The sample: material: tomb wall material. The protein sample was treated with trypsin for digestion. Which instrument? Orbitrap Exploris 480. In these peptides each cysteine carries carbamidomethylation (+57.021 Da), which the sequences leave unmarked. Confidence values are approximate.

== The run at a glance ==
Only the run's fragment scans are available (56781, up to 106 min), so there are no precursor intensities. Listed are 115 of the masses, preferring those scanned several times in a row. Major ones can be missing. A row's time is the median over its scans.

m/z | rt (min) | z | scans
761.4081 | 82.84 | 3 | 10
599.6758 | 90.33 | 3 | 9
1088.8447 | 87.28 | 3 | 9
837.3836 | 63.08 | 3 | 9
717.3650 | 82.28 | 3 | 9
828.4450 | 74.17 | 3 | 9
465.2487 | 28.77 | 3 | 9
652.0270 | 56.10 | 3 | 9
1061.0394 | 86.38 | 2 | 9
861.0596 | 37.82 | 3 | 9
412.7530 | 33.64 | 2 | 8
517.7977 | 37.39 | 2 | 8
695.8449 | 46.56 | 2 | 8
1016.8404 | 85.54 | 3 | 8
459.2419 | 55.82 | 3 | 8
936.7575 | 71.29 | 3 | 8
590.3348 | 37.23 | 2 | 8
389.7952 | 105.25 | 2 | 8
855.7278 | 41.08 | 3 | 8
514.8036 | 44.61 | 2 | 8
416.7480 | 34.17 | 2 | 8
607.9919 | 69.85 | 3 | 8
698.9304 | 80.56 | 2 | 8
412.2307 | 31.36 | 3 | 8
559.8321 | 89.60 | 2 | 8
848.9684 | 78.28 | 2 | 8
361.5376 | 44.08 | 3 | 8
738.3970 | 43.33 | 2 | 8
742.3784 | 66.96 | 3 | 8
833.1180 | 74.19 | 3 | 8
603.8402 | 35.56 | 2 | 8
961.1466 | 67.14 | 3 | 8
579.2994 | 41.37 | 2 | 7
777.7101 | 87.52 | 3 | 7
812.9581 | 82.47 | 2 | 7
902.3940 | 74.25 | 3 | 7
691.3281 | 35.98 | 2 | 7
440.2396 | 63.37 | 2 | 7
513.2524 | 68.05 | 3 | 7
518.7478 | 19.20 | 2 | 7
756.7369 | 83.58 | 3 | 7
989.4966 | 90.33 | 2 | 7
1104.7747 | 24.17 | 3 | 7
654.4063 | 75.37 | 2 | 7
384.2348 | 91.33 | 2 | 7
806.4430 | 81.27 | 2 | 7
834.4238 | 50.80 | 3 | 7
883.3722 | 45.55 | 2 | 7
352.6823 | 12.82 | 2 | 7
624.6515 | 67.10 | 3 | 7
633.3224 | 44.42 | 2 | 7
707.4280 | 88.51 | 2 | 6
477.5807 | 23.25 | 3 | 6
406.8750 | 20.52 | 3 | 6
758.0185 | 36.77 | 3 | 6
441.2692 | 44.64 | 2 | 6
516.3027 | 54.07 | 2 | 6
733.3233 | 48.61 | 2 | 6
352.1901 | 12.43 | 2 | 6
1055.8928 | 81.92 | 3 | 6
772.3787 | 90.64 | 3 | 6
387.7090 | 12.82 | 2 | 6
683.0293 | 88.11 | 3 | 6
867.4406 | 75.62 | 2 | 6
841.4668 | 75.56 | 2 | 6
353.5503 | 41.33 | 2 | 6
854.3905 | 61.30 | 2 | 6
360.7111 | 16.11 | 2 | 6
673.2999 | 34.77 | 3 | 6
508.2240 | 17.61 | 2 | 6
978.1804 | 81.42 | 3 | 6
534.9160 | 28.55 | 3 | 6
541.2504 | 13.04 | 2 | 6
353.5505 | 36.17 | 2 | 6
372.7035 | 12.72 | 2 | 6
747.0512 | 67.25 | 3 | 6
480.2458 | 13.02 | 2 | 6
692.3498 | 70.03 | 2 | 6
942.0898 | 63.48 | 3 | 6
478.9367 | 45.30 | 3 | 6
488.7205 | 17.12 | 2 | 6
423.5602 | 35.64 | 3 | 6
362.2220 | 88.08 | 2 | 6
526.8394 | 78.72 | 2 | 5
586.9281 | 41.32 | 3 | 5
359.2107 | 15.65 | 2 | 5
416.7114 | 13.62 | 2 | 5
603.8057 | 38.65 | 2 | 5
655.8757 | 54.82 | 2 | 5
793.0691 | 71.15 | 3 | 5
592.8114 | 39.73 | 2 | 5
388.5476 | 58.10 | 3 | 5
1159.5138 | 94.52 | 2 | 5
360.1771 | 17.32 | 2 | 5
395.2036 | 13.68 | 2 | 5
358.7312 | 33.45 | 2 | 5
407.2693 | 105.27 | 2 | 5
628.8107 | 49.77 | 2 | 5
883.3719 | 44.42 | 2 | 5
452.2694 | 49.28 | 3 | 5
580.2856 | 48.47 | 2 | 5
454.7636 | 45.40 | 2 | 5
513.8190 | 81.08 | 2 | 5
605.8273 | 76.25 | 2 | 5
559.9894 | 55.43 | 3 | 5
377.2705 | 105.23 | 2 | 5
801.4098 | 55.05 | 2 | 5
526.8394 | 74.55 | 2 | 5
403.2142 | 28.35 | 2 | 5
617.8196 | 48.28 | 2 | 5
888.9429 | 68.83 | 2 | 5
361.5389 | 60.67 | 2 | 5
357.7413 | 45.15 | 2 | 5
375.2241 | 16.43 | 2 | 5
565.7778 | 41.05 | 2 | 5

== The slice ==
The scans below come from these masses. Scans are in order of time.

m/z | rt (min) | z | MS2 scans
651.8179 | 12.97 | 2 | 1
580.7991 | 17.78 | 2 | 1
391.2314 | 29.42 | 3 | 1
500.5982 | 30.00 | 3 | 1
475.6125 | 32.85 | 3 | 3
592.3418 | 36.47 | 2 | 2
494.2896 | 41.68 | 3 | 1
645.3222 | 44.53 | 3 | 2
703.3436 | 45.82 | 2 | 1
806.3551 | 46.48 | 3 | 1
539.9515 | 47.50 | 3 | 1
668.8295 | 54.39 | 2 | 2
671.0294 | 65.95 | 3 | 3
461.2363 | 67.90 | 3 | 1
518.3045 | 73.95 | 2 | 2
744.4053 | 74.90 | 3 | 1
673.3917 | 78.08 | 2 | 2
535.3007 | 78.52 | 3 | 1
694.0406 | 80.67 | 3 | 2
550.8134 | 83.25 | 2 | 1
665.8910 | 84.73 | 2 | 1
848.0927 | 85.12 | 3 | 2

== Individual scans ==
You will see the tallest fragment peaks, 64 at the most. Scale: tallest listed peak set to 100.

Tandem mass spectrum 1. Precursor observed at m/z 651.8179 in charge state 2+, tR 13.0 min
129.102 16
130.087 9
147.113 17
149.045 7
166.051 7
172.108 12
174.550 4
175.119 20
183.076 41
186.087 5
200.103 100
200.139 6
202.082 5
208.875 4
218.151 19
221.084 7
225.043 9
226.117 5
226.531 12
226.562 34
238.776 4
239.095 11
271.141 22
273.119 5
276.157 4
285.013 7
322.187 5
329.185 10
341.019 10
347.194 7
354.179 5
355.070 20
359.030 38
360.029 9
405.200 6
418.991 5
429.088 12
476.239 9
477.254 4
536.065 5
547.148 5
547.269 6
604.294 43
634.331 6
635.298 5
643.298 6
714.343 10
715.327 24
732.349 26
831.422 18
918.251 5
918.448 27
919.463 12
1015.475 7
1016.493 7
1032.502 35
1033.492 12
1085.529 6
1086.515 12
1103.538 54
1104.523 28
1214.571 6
Top candidate: AQANSVQGAEEAK (0.99)
Interpreted peaks: y1 +K (147.113) | y2 +A (218.151) | y3 +E (347.194) | y4 +E (476.239) | y5 +A (547.269) | y6 +G (604.294) | y7 +Q (732.349) | y8 +V (831.422) | y9 +S (918.448) | y10 +N (1032.502) | y11 +A (1103.538) | b2 +AQ (200.103) | b3 +A (271.141) | y1-H2O (129.102) | y1-NH3 (130.087) | y2-H2O (200.139) | y3-H2O (329.185) | y7-H2O (714.343) | y7-NH3 (715.327) | y10-NH3 (1015.475) | y11-H2O (1085.529) | y11-NH3 (1086.515) | y12-NH3 (1214.571) | b2-NH3 (183.076) | a2 (172.108) | precursor-NH3++ (643.298) | int AN (186.087) | int NS (202.082) | int ANS (273.119)

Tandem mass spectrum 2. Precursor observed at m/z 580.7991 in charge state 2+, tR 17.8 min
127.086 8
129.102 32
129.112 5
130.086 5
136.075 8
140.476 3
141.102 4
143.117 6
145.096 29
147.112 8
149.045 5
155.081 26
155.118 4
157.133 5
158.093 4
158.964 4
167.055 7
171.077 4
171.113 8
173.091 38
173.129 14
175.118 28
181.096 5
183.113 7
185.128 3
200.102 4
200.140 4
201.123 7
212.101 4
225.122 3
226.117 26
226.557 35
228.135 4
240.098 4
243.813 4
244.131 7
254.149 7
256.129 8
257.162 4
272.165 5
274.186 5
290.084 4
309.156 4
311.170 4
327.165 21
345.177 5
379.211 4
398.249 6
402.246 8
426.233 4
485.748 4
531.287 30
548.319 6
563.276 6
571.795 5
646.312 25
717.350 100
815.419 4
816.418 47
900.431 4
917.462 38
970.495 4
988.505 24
Top candidate: ATATVADEQVR (0.99)
Interpreted peaks: y1 +R (175.118) | y2 +V (274.186) | y3 +Q (402.246) | y4 +E (531.287) | y5 +D (646.312) | y6 +A (717.350) | y7 +V (816.418) | y8 +T (917.462) | y9 +A (988.505) | b2 +AT (173.091) | b3 +A (244.131) | b4 +T (345.177) | y1-NH3 (158.093) | y2-NH3 (257.162) | y8-NH3 (900.431) | y9-H2O (970.495) | y9-H2O++ (485.748) | b2-H2O (155.081) | b3-H2O (226.117) | b4-H2O (327.165) | b5-H2O (426.233) | a2 (145.096) | precursor-H2O++ (571.795) | int VA-CO (143.117) | int VA (171.113) | int TV-CO (173.129) | int TV-H2O (183.113) | int QV-CO (200.140) | int TV (201.123) | int QV (228.135) | imm. R (129.112)

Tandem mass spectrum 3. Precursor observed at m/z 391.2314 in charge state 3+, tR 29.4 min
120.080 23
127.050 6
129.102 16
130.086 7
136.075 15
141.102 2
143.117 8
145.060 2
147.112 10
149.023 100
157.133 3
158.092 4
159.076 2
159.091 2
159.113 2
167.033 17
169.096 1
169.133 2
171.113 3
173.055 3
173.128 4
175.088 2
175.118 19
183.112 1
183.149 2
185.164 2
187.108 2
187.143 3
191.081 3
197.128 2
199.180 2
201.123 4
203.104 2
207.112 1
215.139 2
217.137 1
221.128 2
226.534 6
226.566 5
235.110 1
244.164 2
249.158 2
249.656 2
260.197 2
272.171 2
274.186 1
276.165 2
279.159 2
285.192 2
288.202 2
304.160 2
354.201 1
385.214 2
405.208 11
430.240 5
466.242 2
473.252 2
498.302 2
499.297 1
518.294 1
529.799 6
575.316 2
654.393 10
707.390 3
Top candidate: LLRDVGITER (0.99)
Interpreted peaks: y1 +R (175.118) | y2 +E (304.160) | y3 +T (405.208) | y4 +I (518.294) | y5 +G (575.316) | y8++ +RDV (473.252) | y9++ +L (529.799) | b4 (498.302) | b4++ (249.656) | b6 +VG (654.393) | b9++ +ITE (499.297) | y1-NH3 (158.092) | y5-H2O++ (279.159) | a2 (199.180)

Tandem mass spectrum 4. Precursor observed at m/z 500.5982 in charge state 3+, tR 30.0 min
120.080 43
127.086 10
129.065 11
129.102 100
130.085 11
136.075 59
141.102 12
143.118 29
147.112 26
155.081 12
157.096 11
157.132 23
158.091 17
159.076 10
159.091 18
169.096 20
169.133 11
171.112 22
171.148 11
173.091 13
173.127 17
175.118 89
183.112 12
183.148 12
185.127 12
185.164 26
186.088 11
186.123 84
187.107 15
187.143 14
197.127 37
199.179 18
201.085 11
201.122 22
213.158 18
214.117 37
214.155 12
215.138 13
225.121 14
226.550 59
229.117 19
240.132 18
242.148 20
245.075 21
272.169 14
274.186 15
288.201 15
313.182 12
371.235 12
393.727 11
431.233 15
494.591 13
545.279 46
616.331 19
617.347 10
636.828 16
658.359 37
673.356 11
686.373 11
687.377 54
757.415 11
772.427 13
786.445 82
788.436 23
Top candidate: QLDEVEKLNANAR (0.99)
Interpreted peaks: y1 +R (175.118) | y4 +ANA (431.233) | y5 +N (545.279) | y6 +L (658.359) | y7 +K (786.445) | y7++ (393.727) | y12++ (686.373) | b2 +QL (242.148) | y1-NH3 (158.091) | b2-NH3 (225.121) | a2 (214.155) | precursor-H2O+++ (494.591)

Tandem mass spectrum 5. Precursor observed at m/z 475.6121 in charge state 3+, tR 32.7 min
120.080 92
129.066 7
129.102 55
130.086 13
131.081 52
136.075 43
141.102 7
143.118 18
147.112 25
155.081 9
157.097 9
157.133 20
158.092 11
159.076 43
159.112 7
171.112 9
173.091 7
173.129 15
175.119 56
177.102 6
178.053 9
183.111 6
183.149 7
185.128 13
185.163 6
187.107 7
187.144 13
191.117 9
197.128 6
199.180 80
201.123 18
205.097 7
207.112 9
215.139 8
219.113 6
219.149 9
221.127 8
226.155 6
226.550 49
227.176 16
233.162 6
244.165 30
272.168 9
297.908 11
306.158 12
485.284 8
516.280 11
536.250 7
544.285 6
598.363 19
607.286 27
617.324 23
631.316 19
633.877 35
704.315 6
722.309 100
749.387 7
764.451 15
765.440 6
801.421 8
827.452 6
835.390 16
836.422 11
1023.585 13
Top candidate: SAAVRIPITGTNPK (0.99)
Interpreted peaks: y1 +K (147.112) | y2 +P (244.165) | y5 +GTN (516.280) | y6 +T (617.324) | y8 +PI (827.452) | y12++ (633.877) | b2 +SA (159.076) | b5 +AVR (485.284) | b6 +I (598.363) | y1-H2O (129.102) | y1-NH3 (130.086) | y2-H2O (226.155) | y4-H2O++ (221.127) | a2 (131.081)

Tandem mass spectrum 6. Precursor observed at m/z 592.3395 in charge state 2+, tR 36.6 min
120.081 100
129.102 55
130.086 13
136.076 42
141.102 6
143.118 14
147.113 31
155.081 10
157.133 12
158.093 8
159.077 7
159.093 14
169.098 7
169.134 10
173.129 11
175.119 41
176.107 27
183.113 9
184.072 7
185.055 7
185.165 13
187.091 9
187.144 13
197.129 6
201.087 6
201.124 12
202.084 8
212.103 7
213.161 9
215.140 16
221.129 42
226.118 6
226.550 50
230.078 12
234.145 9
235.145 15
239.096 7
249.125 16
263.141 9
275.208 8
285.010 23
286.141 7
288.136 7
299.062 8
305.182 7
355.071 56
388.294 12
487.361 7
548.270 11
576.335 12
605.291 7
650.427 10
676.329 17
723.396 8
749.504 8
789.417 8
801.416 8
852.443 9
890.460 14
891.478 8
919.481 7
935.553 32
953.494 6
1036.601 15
Top candidate: FTGEVYVLKK (0.99)
Interpreted peaks: y1 +K (147.113) | y2 +K (275.208) | y3 +L (388.294) | y4 +V (487.361) | y5 +Y (650.427) | y6 +V (749.504) | y8 +GE (935.553) | y9 +T (1036.601) | b2 +FT (249.125) | y1-H2O (129.102) | y1-NH3 (130.086) | b3-H2O (288.136) | b8-H2O (891.478) | a2 (221.129) | int GEV (286.141) | imm. F (120.081) | imm. Y (136.076)

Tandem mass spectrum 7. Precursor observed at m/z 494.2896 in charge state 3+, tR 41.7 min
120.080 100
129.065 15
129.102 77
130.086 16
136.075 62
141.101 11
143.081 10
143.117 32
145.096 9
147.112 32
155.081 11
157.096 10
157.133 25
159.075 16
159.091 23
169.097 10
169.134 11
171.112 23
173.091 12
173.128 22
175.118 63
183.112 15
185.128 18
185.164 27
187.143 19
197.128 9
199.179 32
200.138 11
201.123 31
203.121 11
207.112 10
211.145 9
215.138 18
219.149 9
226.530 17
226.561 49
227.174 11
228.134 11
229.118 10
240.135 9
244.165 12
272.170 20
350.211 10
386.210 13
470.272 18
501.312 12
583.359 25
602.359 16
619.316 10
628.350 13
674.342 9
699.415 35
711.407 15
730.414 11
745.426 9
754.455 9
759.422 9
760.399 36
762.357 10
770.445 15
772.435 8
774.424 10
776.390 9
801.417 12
Top candidate: RALELQAPTVVQR (0.99)
Interpreted peaks: y1 +R (175.118) | y4 +VVQ (501.312) | y5 +T (602.359) | y6 +P (699.415) | y6++ (350.211) | y7 +A (770.445) | b4 (470.272) | b5 +L (583.359) | b6 +Q (711.407)

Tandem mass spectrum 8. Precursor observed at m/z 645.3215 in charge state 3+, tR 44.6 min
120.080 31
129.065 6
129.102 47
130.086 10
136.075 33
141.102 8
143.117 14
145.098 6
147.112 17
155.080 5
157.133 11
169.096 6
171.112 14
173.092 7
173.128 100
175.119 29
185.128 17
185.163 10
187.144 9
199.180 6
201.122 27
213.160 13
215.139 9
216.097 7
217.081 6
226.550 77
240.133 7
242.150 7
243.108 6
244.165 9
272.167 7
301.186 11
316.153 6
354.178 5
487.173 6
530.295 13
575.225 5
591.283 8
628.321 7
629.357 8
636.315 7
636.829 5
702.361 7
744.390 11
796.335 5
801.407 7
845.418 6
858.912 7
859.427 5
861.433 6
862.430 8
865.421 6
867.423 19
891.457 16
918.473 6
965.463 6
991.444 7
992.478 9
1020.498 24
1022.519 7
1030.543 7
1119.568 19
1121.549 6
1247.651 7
Top candidate: SLDENQKVEFDVTQGPK (0.99)
Interpreted peaks: y1 +K (147.112) | y2 +P (244.165) | y3 +G (301.186) | y5 +TQ (530.295) | y6 +V (629.357) | y7 +D (744.390) | y8 +F (891.457) | y9 +E (1020.498) | y10 +V (1119.568) | y11 +K (1247.651) | y15++ (867.423) | b2 +SL (201.122) | b3 +D (316.153) | y1-H2O (129.102) | y1-NH3 (130.086) | y14-NH3++ (801.407) | y15-NH3++ (858.912) | a2 (173.128) | int GP (155.080) | int NQ (243.108) | imm. F (120.080)

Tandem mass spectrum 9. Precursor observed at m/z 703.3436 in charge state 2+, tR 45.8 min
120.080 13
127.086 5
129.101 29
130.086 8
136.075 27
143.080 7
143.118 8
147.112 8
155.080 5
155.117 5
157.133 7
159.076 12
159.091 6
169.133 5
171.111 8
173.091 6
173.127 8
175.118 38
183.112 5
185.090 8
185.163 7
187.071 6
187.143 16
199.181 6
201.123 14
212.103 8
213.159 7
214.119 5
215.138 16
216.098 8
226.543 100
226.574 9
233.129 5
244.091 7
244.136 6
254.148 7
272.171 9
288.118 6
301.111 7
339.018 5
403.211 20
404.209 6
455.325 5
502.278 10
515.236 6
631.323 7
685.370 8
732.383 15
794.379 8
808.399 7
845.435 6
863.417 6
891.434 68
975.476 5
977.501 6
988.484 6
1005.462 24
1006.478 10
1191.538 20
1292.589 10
Top candidate: ITGENPYEVPMR (0.99)
Interpreted peaks: y1 +R (175.118) | y3 +PM (403.211) | y4 +V (502.278) | y5 +E (631.323) | y6 +Y (794.379) | y7 +P (891.434) | y10 +GEN (1191.538) | y11 +T (1292.589) | b2 +IT (215.138) | b5 +GEN (515.236) | b3-H2O (254.148) | a2 (187.143) | int TGE (288.118) | int GEN (301.111) | imm. Y (136.075)

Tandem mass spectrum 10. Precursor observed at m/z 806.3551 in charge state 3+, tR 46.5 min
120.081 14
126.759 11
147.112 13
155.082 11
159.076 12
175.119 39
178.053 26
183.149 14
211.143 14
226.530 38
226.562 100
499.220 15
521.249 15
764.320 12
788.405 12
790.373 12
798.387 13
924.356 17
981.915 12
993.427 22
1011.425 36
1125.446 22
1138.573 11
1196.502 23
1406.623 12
Top candidate: LPCQPCGPTPLANSCNESCVR (0.90)
Interpreted peaks: y1 +R (175.119) | y4 +SCV (521.249) | y7 +CNE (924.356) | y9 +NS (1125.446) | y12 +PLA (1406.623) | b2 +LP (211.143) | b9 (1011.425) | b9-H2O (993.427) | a2 (183.149)

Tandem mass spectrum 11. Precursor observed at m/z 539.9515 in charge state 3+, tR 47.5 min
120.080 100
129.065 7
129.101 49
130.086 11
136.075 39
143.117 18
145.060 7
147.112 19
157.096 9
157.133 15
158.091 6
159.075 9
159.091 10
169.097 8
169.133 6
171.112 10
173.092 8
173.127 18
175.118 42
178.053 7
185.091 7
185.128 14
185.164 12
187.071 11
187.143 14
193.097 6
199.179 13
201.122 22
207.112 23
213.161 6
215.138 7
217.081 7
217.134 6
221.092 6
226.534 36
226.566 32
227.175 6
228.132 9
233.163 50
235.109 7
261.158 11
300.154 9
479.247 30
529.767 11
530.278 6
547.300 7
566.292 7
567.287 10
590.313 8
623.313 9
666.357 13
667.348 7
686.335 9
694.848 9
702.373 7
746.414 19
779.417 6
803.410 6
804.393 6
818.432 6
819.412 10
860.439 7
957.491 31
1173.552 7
Top candidate: FIIADTPGHVQYTR (0.98)
Interpreted peaks: y1 +R (175.118) | y4 +QYT (567.287) | y5 +V (666.357) | y6 +H (803.410) | y7 +G (860.439) | y8 +P (957.491) | y8++ (479.247) | y9++ +T (529.767) | y10 +D (1173.552) | b2 +FI (261.158) | b11++ (590.313) | y1-NH3 (158.091) | a2 (233.163) | int IAD (300.154) | imm. F (120.080) | imm. Y (136.075)

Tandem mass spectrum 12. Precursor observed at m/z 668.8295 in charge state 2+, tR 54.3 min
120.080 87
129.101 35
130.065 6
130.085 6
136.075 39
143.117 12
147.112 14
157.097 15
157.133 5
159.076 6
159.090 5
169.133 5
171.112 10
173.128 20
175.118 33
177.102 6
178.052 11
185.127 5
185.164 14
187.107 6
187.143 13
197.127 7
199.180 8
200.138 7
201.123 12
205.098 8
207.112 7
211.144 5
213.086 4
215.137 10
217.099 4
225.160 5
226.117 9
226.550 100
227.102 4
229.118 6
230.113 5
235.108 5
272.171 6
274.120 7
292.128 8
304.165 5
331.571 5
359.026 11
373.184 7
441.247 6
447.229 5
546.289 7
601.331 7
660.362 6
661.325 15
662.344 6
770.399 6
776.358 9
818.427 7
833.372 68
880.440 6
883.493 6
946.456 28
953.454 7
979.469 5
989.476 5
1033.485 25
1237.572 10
Top candidate: VGFSLGDDVNGTR (0.99)
Interpreted peaks: y1 +R (175.118) | y4 +NGT (447.229) | y6 +DV (661.325) | y7 +D (776.358) | y8 +G (833.372) | y9 +L (946.456) | y10 +S (1033.485) | y12 +GF (1237.572) | b2 +VG (157.097) | b3 +F (304.165) | b4-H2O (373.184) | a2 (129.101) | int LG-CO (143.117) | int GT (159.076) | int LG (171.112) | int SL-CO (173.128) | int GF-CO (177.102) | int SL (201.123) | int GF (205.098) | int FS-CO (207.112) | int FS (235.108) | int GFS-H2O (274.120) | int GFS (292.128) | imm. F (120.080)

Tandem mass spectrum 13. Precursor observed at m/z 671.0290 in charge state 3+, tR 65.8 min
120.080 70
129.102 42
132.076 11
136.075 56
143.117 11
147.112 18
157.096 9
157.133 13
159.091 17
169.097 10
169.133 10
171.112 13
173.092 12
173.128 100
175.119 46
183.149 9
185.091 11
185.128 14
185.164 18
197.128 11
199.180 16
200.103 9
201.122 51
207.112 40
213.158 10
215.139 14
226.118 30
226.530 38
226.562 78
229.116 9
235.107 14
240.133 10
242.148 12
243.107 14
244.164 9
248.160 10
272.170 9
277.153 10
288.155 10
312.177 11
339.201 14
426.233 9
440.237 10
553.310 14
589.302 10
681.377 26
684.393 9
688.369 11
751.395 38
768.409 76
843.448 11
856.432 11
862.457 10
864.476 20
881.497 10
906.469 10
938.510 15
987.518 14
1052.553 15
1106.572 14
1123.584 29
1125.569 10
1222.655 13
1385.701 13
Top candidate: TVSPQLYVANGISGAIQHR (0.99)
Interpreted peaks: y1 +R (175.119) | y2 +H (312.177) | y3 +Q (440.237) | y4 +I (553.310) | y6 +GA (681.377) | y7 +S (768.409) | y8 +I (881.497) | y9 +G (938.510) | y10 +N (1052.553) | y11 +A (1123.584) | y12 +V (1222.655) | y13 +Y (1385.701) | y16++ +PQL (862.457) | b2 +TV (201.122) | b3 +S (288.155) | y7-NH3 (751.395) | y8-NH3 (864.476) | y11-NH3 (1106.572) | a2 (173.128) | int VA-CO (143.117) | int SP-CO (157.096) | int AI-CO (157.133) | int VA (171.112) | int SP (185.091) | int AI (185.128) | int PQ (226.118) | int QL (242.148) | int ANG (243.107) | int LY (277.153) | int PQL (339.201) | int SPQL (426.233) | imm. Y (136.075)

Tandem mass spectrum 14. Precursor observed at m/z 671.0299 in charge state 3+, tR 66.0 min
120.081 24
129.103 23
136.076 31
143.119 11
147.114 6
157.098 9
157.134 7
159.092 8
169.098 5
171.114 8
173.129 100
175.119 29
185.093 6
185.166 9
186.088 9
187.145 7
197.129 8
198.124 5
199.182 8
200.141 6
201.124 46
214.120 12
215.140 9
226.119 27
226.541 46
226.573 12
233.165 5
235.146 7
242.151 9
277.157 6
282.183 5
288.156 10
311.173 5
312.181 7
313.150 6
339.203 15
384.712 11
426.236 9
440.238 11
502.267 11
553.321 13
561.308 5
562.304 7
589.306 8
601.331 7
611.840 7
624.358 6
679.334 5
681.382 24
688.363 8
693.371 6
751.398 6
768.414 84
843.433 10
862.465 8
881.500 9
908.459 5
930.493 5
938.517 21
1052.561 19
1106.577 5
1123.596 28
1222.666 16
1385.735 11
Same precursor as scan 13 and at about the same time. Recurring here: that scan's y6, y7, y8, y9, y10, y11, y12 and y16++.
Top candidate: TVSPQLYVANGISGAIQHR (0.99)
Interpreted peaks: y1 +R (175.119) | y2 +H (312.181) | y3 +Q (440.238) | y4 +I (553.321) | y5 +A (624.358) | y6 +G (681.382) | y7 +S (768.414) | y7++ (384.712) | y8 +I (881.500) | y9 +G (938.517) | y10 +N (1052.561) | y11 +A (1123.596) | y11++ (562.304) | y12 +V (1222.666) | y12++ (611.840) | y13 +Y (1385.735) | y13++ (693.371) | y16++ +PQL (862.465) | b2 +TV (201.124) | b3 +S (288.156) | y7-NH3 (751.398) | y11-NH3 (1106.577) | a2 (173.129) | int VA-CO (143.119) | int SP-CO (157.098) | int VA (171.114) | int SP (185.093) | int AN (186.088) | int PQ-CO (198.124) | int PQ (226.119) | int QL (242.151) | int LY (277.157) | int SPQ (313.150) | int PQL (339.203) | int SPQL (426.236) | int PQLY (502.267) | imm. Y (136.076)

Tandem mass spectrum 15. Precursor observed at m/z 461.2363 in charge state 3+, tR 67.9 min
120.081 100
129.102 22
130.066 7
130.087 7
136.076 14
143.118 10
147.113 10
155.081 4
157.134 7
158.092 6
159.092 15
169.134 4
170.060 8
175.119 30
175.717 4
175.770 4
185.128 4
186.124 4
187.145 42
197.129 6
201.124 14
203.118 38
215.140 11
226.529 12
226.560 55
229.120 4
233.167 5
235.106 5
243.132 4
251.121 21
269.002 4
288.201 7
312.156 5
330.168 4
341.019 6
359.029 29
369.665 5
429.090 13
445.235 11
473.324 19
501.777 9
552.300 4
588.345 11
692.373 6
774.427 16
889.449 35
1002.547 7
Top candidate: FMTLDWDGKIR (0.99)
Interpreted peaks: y1 +R (175.119) | y2 +I (288.201) | y4 +GK (473.324) | y5 +D (588.345) | y6 +W (774.427) | y7 +D (889.449) | y7++ (445.235) | y8 +L (1002.547) | y8++ (501.777) | y9++ +T (552.300) | y1-NH3 (158.092) | a2 (251.121) | int GK (186.124) | int TL-CO (187.145) | int TL-H2O (197.129) | int LD-CO (201.124) | int TL (215.140) | int LD (229.120) | int TLD-H2O (312.156) | int TLD (330.168) | imm. F (120.081) | imm. W (159.092)

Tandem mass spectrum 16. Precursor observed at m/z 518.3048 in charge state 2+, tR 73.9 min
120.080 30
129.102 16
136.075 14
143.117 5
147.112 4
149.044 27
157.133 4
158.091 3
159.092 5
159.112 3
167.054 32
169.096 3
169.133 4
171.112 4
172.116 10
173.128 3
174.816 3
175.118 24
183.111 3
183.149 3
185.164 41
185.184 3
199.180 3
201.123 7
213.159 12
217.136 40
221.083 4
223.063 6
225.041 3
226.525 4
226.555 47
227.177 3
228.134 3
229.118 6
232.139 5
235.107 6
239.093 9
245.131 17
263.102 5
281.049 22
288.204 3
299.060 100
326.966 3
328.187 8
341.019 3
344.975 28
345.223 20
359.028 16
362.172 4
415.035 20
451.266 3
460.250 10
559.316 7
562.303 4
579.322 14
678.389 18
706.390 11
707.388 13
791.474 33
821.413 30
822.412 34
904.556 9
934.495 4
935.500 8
Top candidate: MLIVAGYLR (0.99)
Interpreted peaks: y1 +R (175.118) | y2 +L (288.204) | y3 +Y (451.266) | y5 +AG (579.322) | y6 +V (678.389) | y7 +I (791.474) | y8 +L (904.556) | b2 +ML (245.131) | y1-NH3 (158.091) | a2 (217.136) | int VAG (228.134) | imm. Y (136.075)

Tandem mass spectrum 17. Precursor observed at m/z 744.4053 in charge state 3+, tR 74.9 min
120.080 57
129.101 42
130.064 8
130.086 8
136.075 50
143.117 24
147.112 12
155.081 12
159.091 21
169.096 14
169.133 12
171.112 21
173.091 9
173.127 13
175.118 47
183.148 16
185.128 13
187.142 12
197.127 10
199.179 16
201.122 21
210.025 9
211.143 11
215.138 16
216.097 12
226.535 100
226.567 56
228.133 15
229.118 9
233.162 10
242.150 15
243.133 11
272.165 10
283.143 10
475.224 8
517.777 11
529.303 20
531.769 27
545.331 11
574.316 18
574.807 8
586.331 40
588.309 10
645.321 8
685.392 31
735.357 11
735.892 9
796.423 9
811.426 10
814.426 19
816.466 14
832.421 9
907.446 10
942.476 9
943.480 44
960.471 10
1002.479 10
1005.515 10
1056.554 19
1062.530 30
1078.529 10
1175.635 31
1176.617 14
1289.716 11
Top candidate: LPMVLGHEGAGIIEEVGPGVTR (0.90)
Interpreted peaks: y1 +R (175.118) | y5 (529.303) | y6 +G (586.331) | y7 +V (685.392) | y8 +E (814.426) | y9 +E (943.480) | y10 +I (1056.554) | b2 +LP (211.143) | b10 (1005.515) | b11 +G (1062.530) | b11++ (531.769) | b12 +I (1175.635) | b12++ (588.309) | y8-H2O (796.423) | a2 (183.148) | int AGI (242.150)

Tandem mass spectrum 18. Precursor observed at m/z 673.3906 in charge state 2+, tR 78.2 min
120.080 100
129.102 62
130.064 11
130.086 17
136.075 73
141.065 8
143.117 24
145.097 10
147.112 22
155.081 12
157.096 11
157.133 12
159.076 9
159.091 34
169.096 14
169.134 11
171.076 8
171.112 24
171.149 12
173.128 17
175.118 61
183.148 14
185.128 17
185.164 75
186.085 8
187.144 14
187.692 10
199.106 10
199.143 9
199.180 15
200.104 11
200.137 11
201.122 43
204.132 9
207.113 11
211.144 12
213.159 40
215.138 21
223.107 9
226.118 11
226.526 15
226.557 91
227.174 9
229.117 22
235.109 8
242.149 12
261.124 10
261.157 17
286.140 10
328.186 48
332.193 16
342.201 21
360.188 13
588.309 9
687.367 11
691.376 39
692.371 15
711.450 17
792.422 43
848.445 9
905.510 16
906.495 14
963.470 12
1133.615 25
Top candidate: VIDLLTPYVAGGK (0.99)
Interpreted peaks: y1 +K (147.112) | y2 +G (204.132) | y3 +G (261.157) | y4 +A (332.193) | y7 +PYV (691.376) | y8 +T (792.422) | y9 +L (905.510) | y11 +DL (1133.615) | b2 +VI (213.159) | b3 +D (328.186) | y1-H2O (129.102) | y1-NH3 (130.086) | a2 (185.164) | int AGG (186.085) | int IDL (342.201) | int PYV (360.188) | imm. Y (136.075)

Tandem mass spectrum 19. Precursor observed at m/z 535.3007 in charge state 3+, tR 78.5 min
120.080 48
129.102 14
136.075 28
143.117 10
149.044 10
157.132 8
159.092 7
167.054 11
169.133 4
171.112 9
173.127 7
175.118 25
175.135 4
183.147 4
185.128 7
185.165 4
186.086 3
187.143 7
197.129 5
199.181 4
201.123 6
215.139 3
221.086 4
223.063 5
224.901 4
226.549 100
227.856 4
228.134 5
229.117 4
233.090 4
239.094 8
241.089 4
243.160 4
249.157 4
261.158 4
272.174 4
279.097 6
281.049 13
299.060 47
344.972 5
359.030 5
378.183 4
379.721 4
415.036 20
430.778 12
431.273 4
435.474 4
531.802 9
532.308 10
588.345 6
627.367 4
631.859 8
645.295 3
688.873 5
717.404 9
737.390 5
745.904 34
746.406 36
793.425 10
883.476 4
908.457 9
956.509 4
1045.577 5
Top candidate: LGGNSLSDLLVFGRR (0.99)
Interpreted peaks: y1 +R (175.118) | y7++ (430.778) | y9++ +SD (531.802) | y10++ +L (588.345) | y11++ +S (631.859) | y12++ +N (688.873) | y13++ +G (717.404) | y14++ +G (745.904) | b2 +LG (171.112) | b3 +G (228.134) | y9-NH3 (1045.577) | y14-NH3++ (737.390) | a2 (143.117) | imm. F (120.080) | y9++ isotope (532.308) | y14++ isotope (746.406)

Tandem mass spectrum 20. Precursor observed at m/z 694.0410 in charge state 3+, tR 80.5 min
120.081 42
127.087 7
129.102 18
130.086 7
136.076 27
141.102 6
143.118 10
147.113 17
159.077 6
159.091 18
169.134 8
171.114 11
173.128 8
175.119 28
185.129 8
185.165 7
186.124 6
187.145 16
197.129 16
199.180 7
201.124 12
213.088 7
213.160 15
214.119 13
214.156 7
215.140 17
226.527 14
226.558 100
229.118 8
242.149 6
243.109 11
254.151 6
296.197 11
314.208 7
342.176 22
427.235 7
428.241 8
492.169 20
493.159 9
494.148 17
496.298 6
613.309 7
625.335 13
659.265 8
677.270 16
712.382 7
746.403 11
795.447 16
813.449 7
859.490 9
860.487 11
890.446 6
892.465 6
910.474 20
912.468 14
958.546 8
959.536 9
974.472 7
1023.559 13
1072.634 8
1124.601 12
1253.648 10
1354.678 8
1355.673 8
Top candidate: VNQIGTLTETLDAVELAHR (0.99)
Interpreted peaks: y1 +R (175.119) | y4 +LAH (496.298) | y5 +E (625.335) | y7 +AV (795.447) | y8 +D (910.474) | y9 +L (1023.559) | y10 +T (1124.601) | y11 +E (1253.648) | b2 +VN (214.119) | b3 +Q (342.176) | y8-H2O (892.465) | a2 (186.124)

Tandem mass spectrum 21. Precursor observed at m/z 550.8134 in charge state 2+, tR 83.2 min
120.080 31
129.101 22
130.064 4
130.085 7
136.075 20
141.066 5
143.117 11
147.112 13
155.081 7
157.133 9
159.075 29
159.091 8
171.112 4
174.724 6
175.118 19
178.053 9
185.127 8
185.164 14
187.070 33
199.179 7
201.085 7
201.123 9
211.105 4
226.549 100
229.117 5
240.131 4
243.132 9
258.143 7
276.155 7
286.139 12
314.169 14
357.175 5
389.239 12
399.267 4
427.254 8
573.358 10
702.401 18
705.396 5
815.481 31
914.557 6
Top candidate: DAVLEALLEK (0.99)
Interpreted peaks: y1 +K (147.112) | y2 +E (276.155) | y3 +L (389.239) | y5 +AL (573.358) | y6 +E (702.401) | y7 +L (815.481) | y8 +V (914.557) | b2 +DA (187.070) | b3 +V (286.139) | y1-H2O (129.101) | y1-NH3 (130.085) | a2 (159.075) | a3 (258.143) | int LEA (314.169) | int LEAL (427.254)

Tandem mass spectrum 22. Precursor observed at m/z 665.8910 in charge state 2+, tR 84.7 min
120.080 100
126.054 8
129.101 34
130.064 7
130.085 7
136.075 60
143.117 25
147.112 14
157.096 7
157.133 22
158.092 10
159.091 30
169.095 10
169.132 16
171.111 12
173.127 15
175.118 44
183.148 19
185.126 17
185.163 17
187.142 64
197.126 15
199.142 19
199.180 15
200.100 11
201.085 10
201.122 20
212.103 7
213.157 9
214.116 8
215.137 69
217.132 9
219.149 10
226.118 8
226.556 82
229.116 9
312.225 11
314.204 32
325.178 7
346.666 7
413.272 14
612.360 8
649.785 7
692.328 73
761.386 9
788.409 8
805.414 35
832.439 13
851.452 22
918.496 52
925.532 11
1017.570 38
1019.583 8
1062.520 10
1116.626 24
Top candidate: no reliable match

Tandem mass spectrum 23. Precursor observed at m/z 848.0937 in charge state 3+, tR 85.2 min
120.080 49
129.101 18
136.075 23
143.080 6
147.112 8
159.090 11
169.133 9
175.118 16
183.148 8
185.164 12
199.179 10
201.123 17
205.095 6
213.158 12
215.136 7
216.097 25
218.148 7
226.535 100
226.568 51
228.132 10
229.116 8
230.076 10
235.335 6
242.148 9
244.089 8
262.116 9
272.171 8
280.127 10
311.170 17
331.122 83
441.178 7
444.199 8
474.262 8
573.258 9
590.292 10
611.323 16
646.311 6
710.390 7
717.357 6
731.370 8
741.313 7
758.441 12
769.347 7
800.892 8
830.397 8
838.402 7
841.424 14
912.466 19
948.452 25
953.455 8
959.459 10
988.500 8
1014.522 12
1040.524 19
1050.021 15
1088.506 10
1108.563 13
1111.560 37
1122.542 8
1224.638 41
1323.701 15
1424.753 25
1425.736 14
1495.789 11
Top candidate: TNDIAGDGTTTATVLAQAMVHEGLR (0.99)
Interpreted peaks: y1 +R (175.118) | y4 +EGL (474.262) | y5 +H (611.323) | y6 +V (710.390) | y7 +M (841.424) | y8 +A (912.466) | y9 +Q (1040.524) | y10 +A (1111.560) | y11 +L (1224.638) | y12 +V (1323.701) | y13 +T (1424.753) | y14 +A (1495.789) | y21++ (1050.021) | b2 +TN (216.097) | b3 +D (331.122) | b4 +I (444.199) | int GDG (230.076) | int IAG (242.148) | int AGD (244.089)

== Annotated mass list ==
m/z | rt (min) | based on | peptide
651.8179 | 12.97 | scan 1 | AQANSVQGAEEAK
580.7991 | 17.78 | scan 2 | ATATVADEQVR
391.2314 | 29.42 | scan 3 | LLRDVGITER
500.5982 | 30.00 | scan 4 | QLDEVEKLNANAR
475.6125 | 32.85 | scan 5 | SAAVRIPITGTNPK
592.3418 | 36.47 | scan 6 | FTGEVYVLKK
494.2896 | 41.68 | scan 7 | RALELQAPTVVQR
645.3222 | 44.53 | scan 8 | SLDENQKVEFDVTQGPK
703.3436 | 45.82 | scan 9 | ITGENPYEVPMR
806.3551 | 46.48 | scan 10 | LPCQPCGPTPLANSCNESCVR
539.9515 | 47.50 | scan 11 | FIIADTPGHVQYTR
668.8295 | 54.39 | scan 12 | VGFSLGDDVNGTR
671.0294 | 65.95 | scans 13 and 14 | TVSPQLYVANGISGAIQHR
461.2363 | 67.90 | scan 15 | FMTLDWDGKIR
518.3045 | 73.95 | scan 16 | MLIVAGYLR
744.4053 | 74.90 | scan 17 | LPMVLGHEGAGIIEEVGPGVTR
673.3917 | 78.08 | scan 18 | VIDLLTPYVAGGK
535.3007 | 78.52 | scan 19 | LGGNSLSDLLVFGRR
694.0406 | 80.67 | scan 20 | VNQIGTLTETLDAVELAHR
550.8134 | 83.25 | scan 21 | DAVLEALLEK
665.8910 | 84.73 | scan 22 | unknown
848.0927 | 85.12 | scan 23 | TNDIAGDGTTTATVLAQAMVHEGLR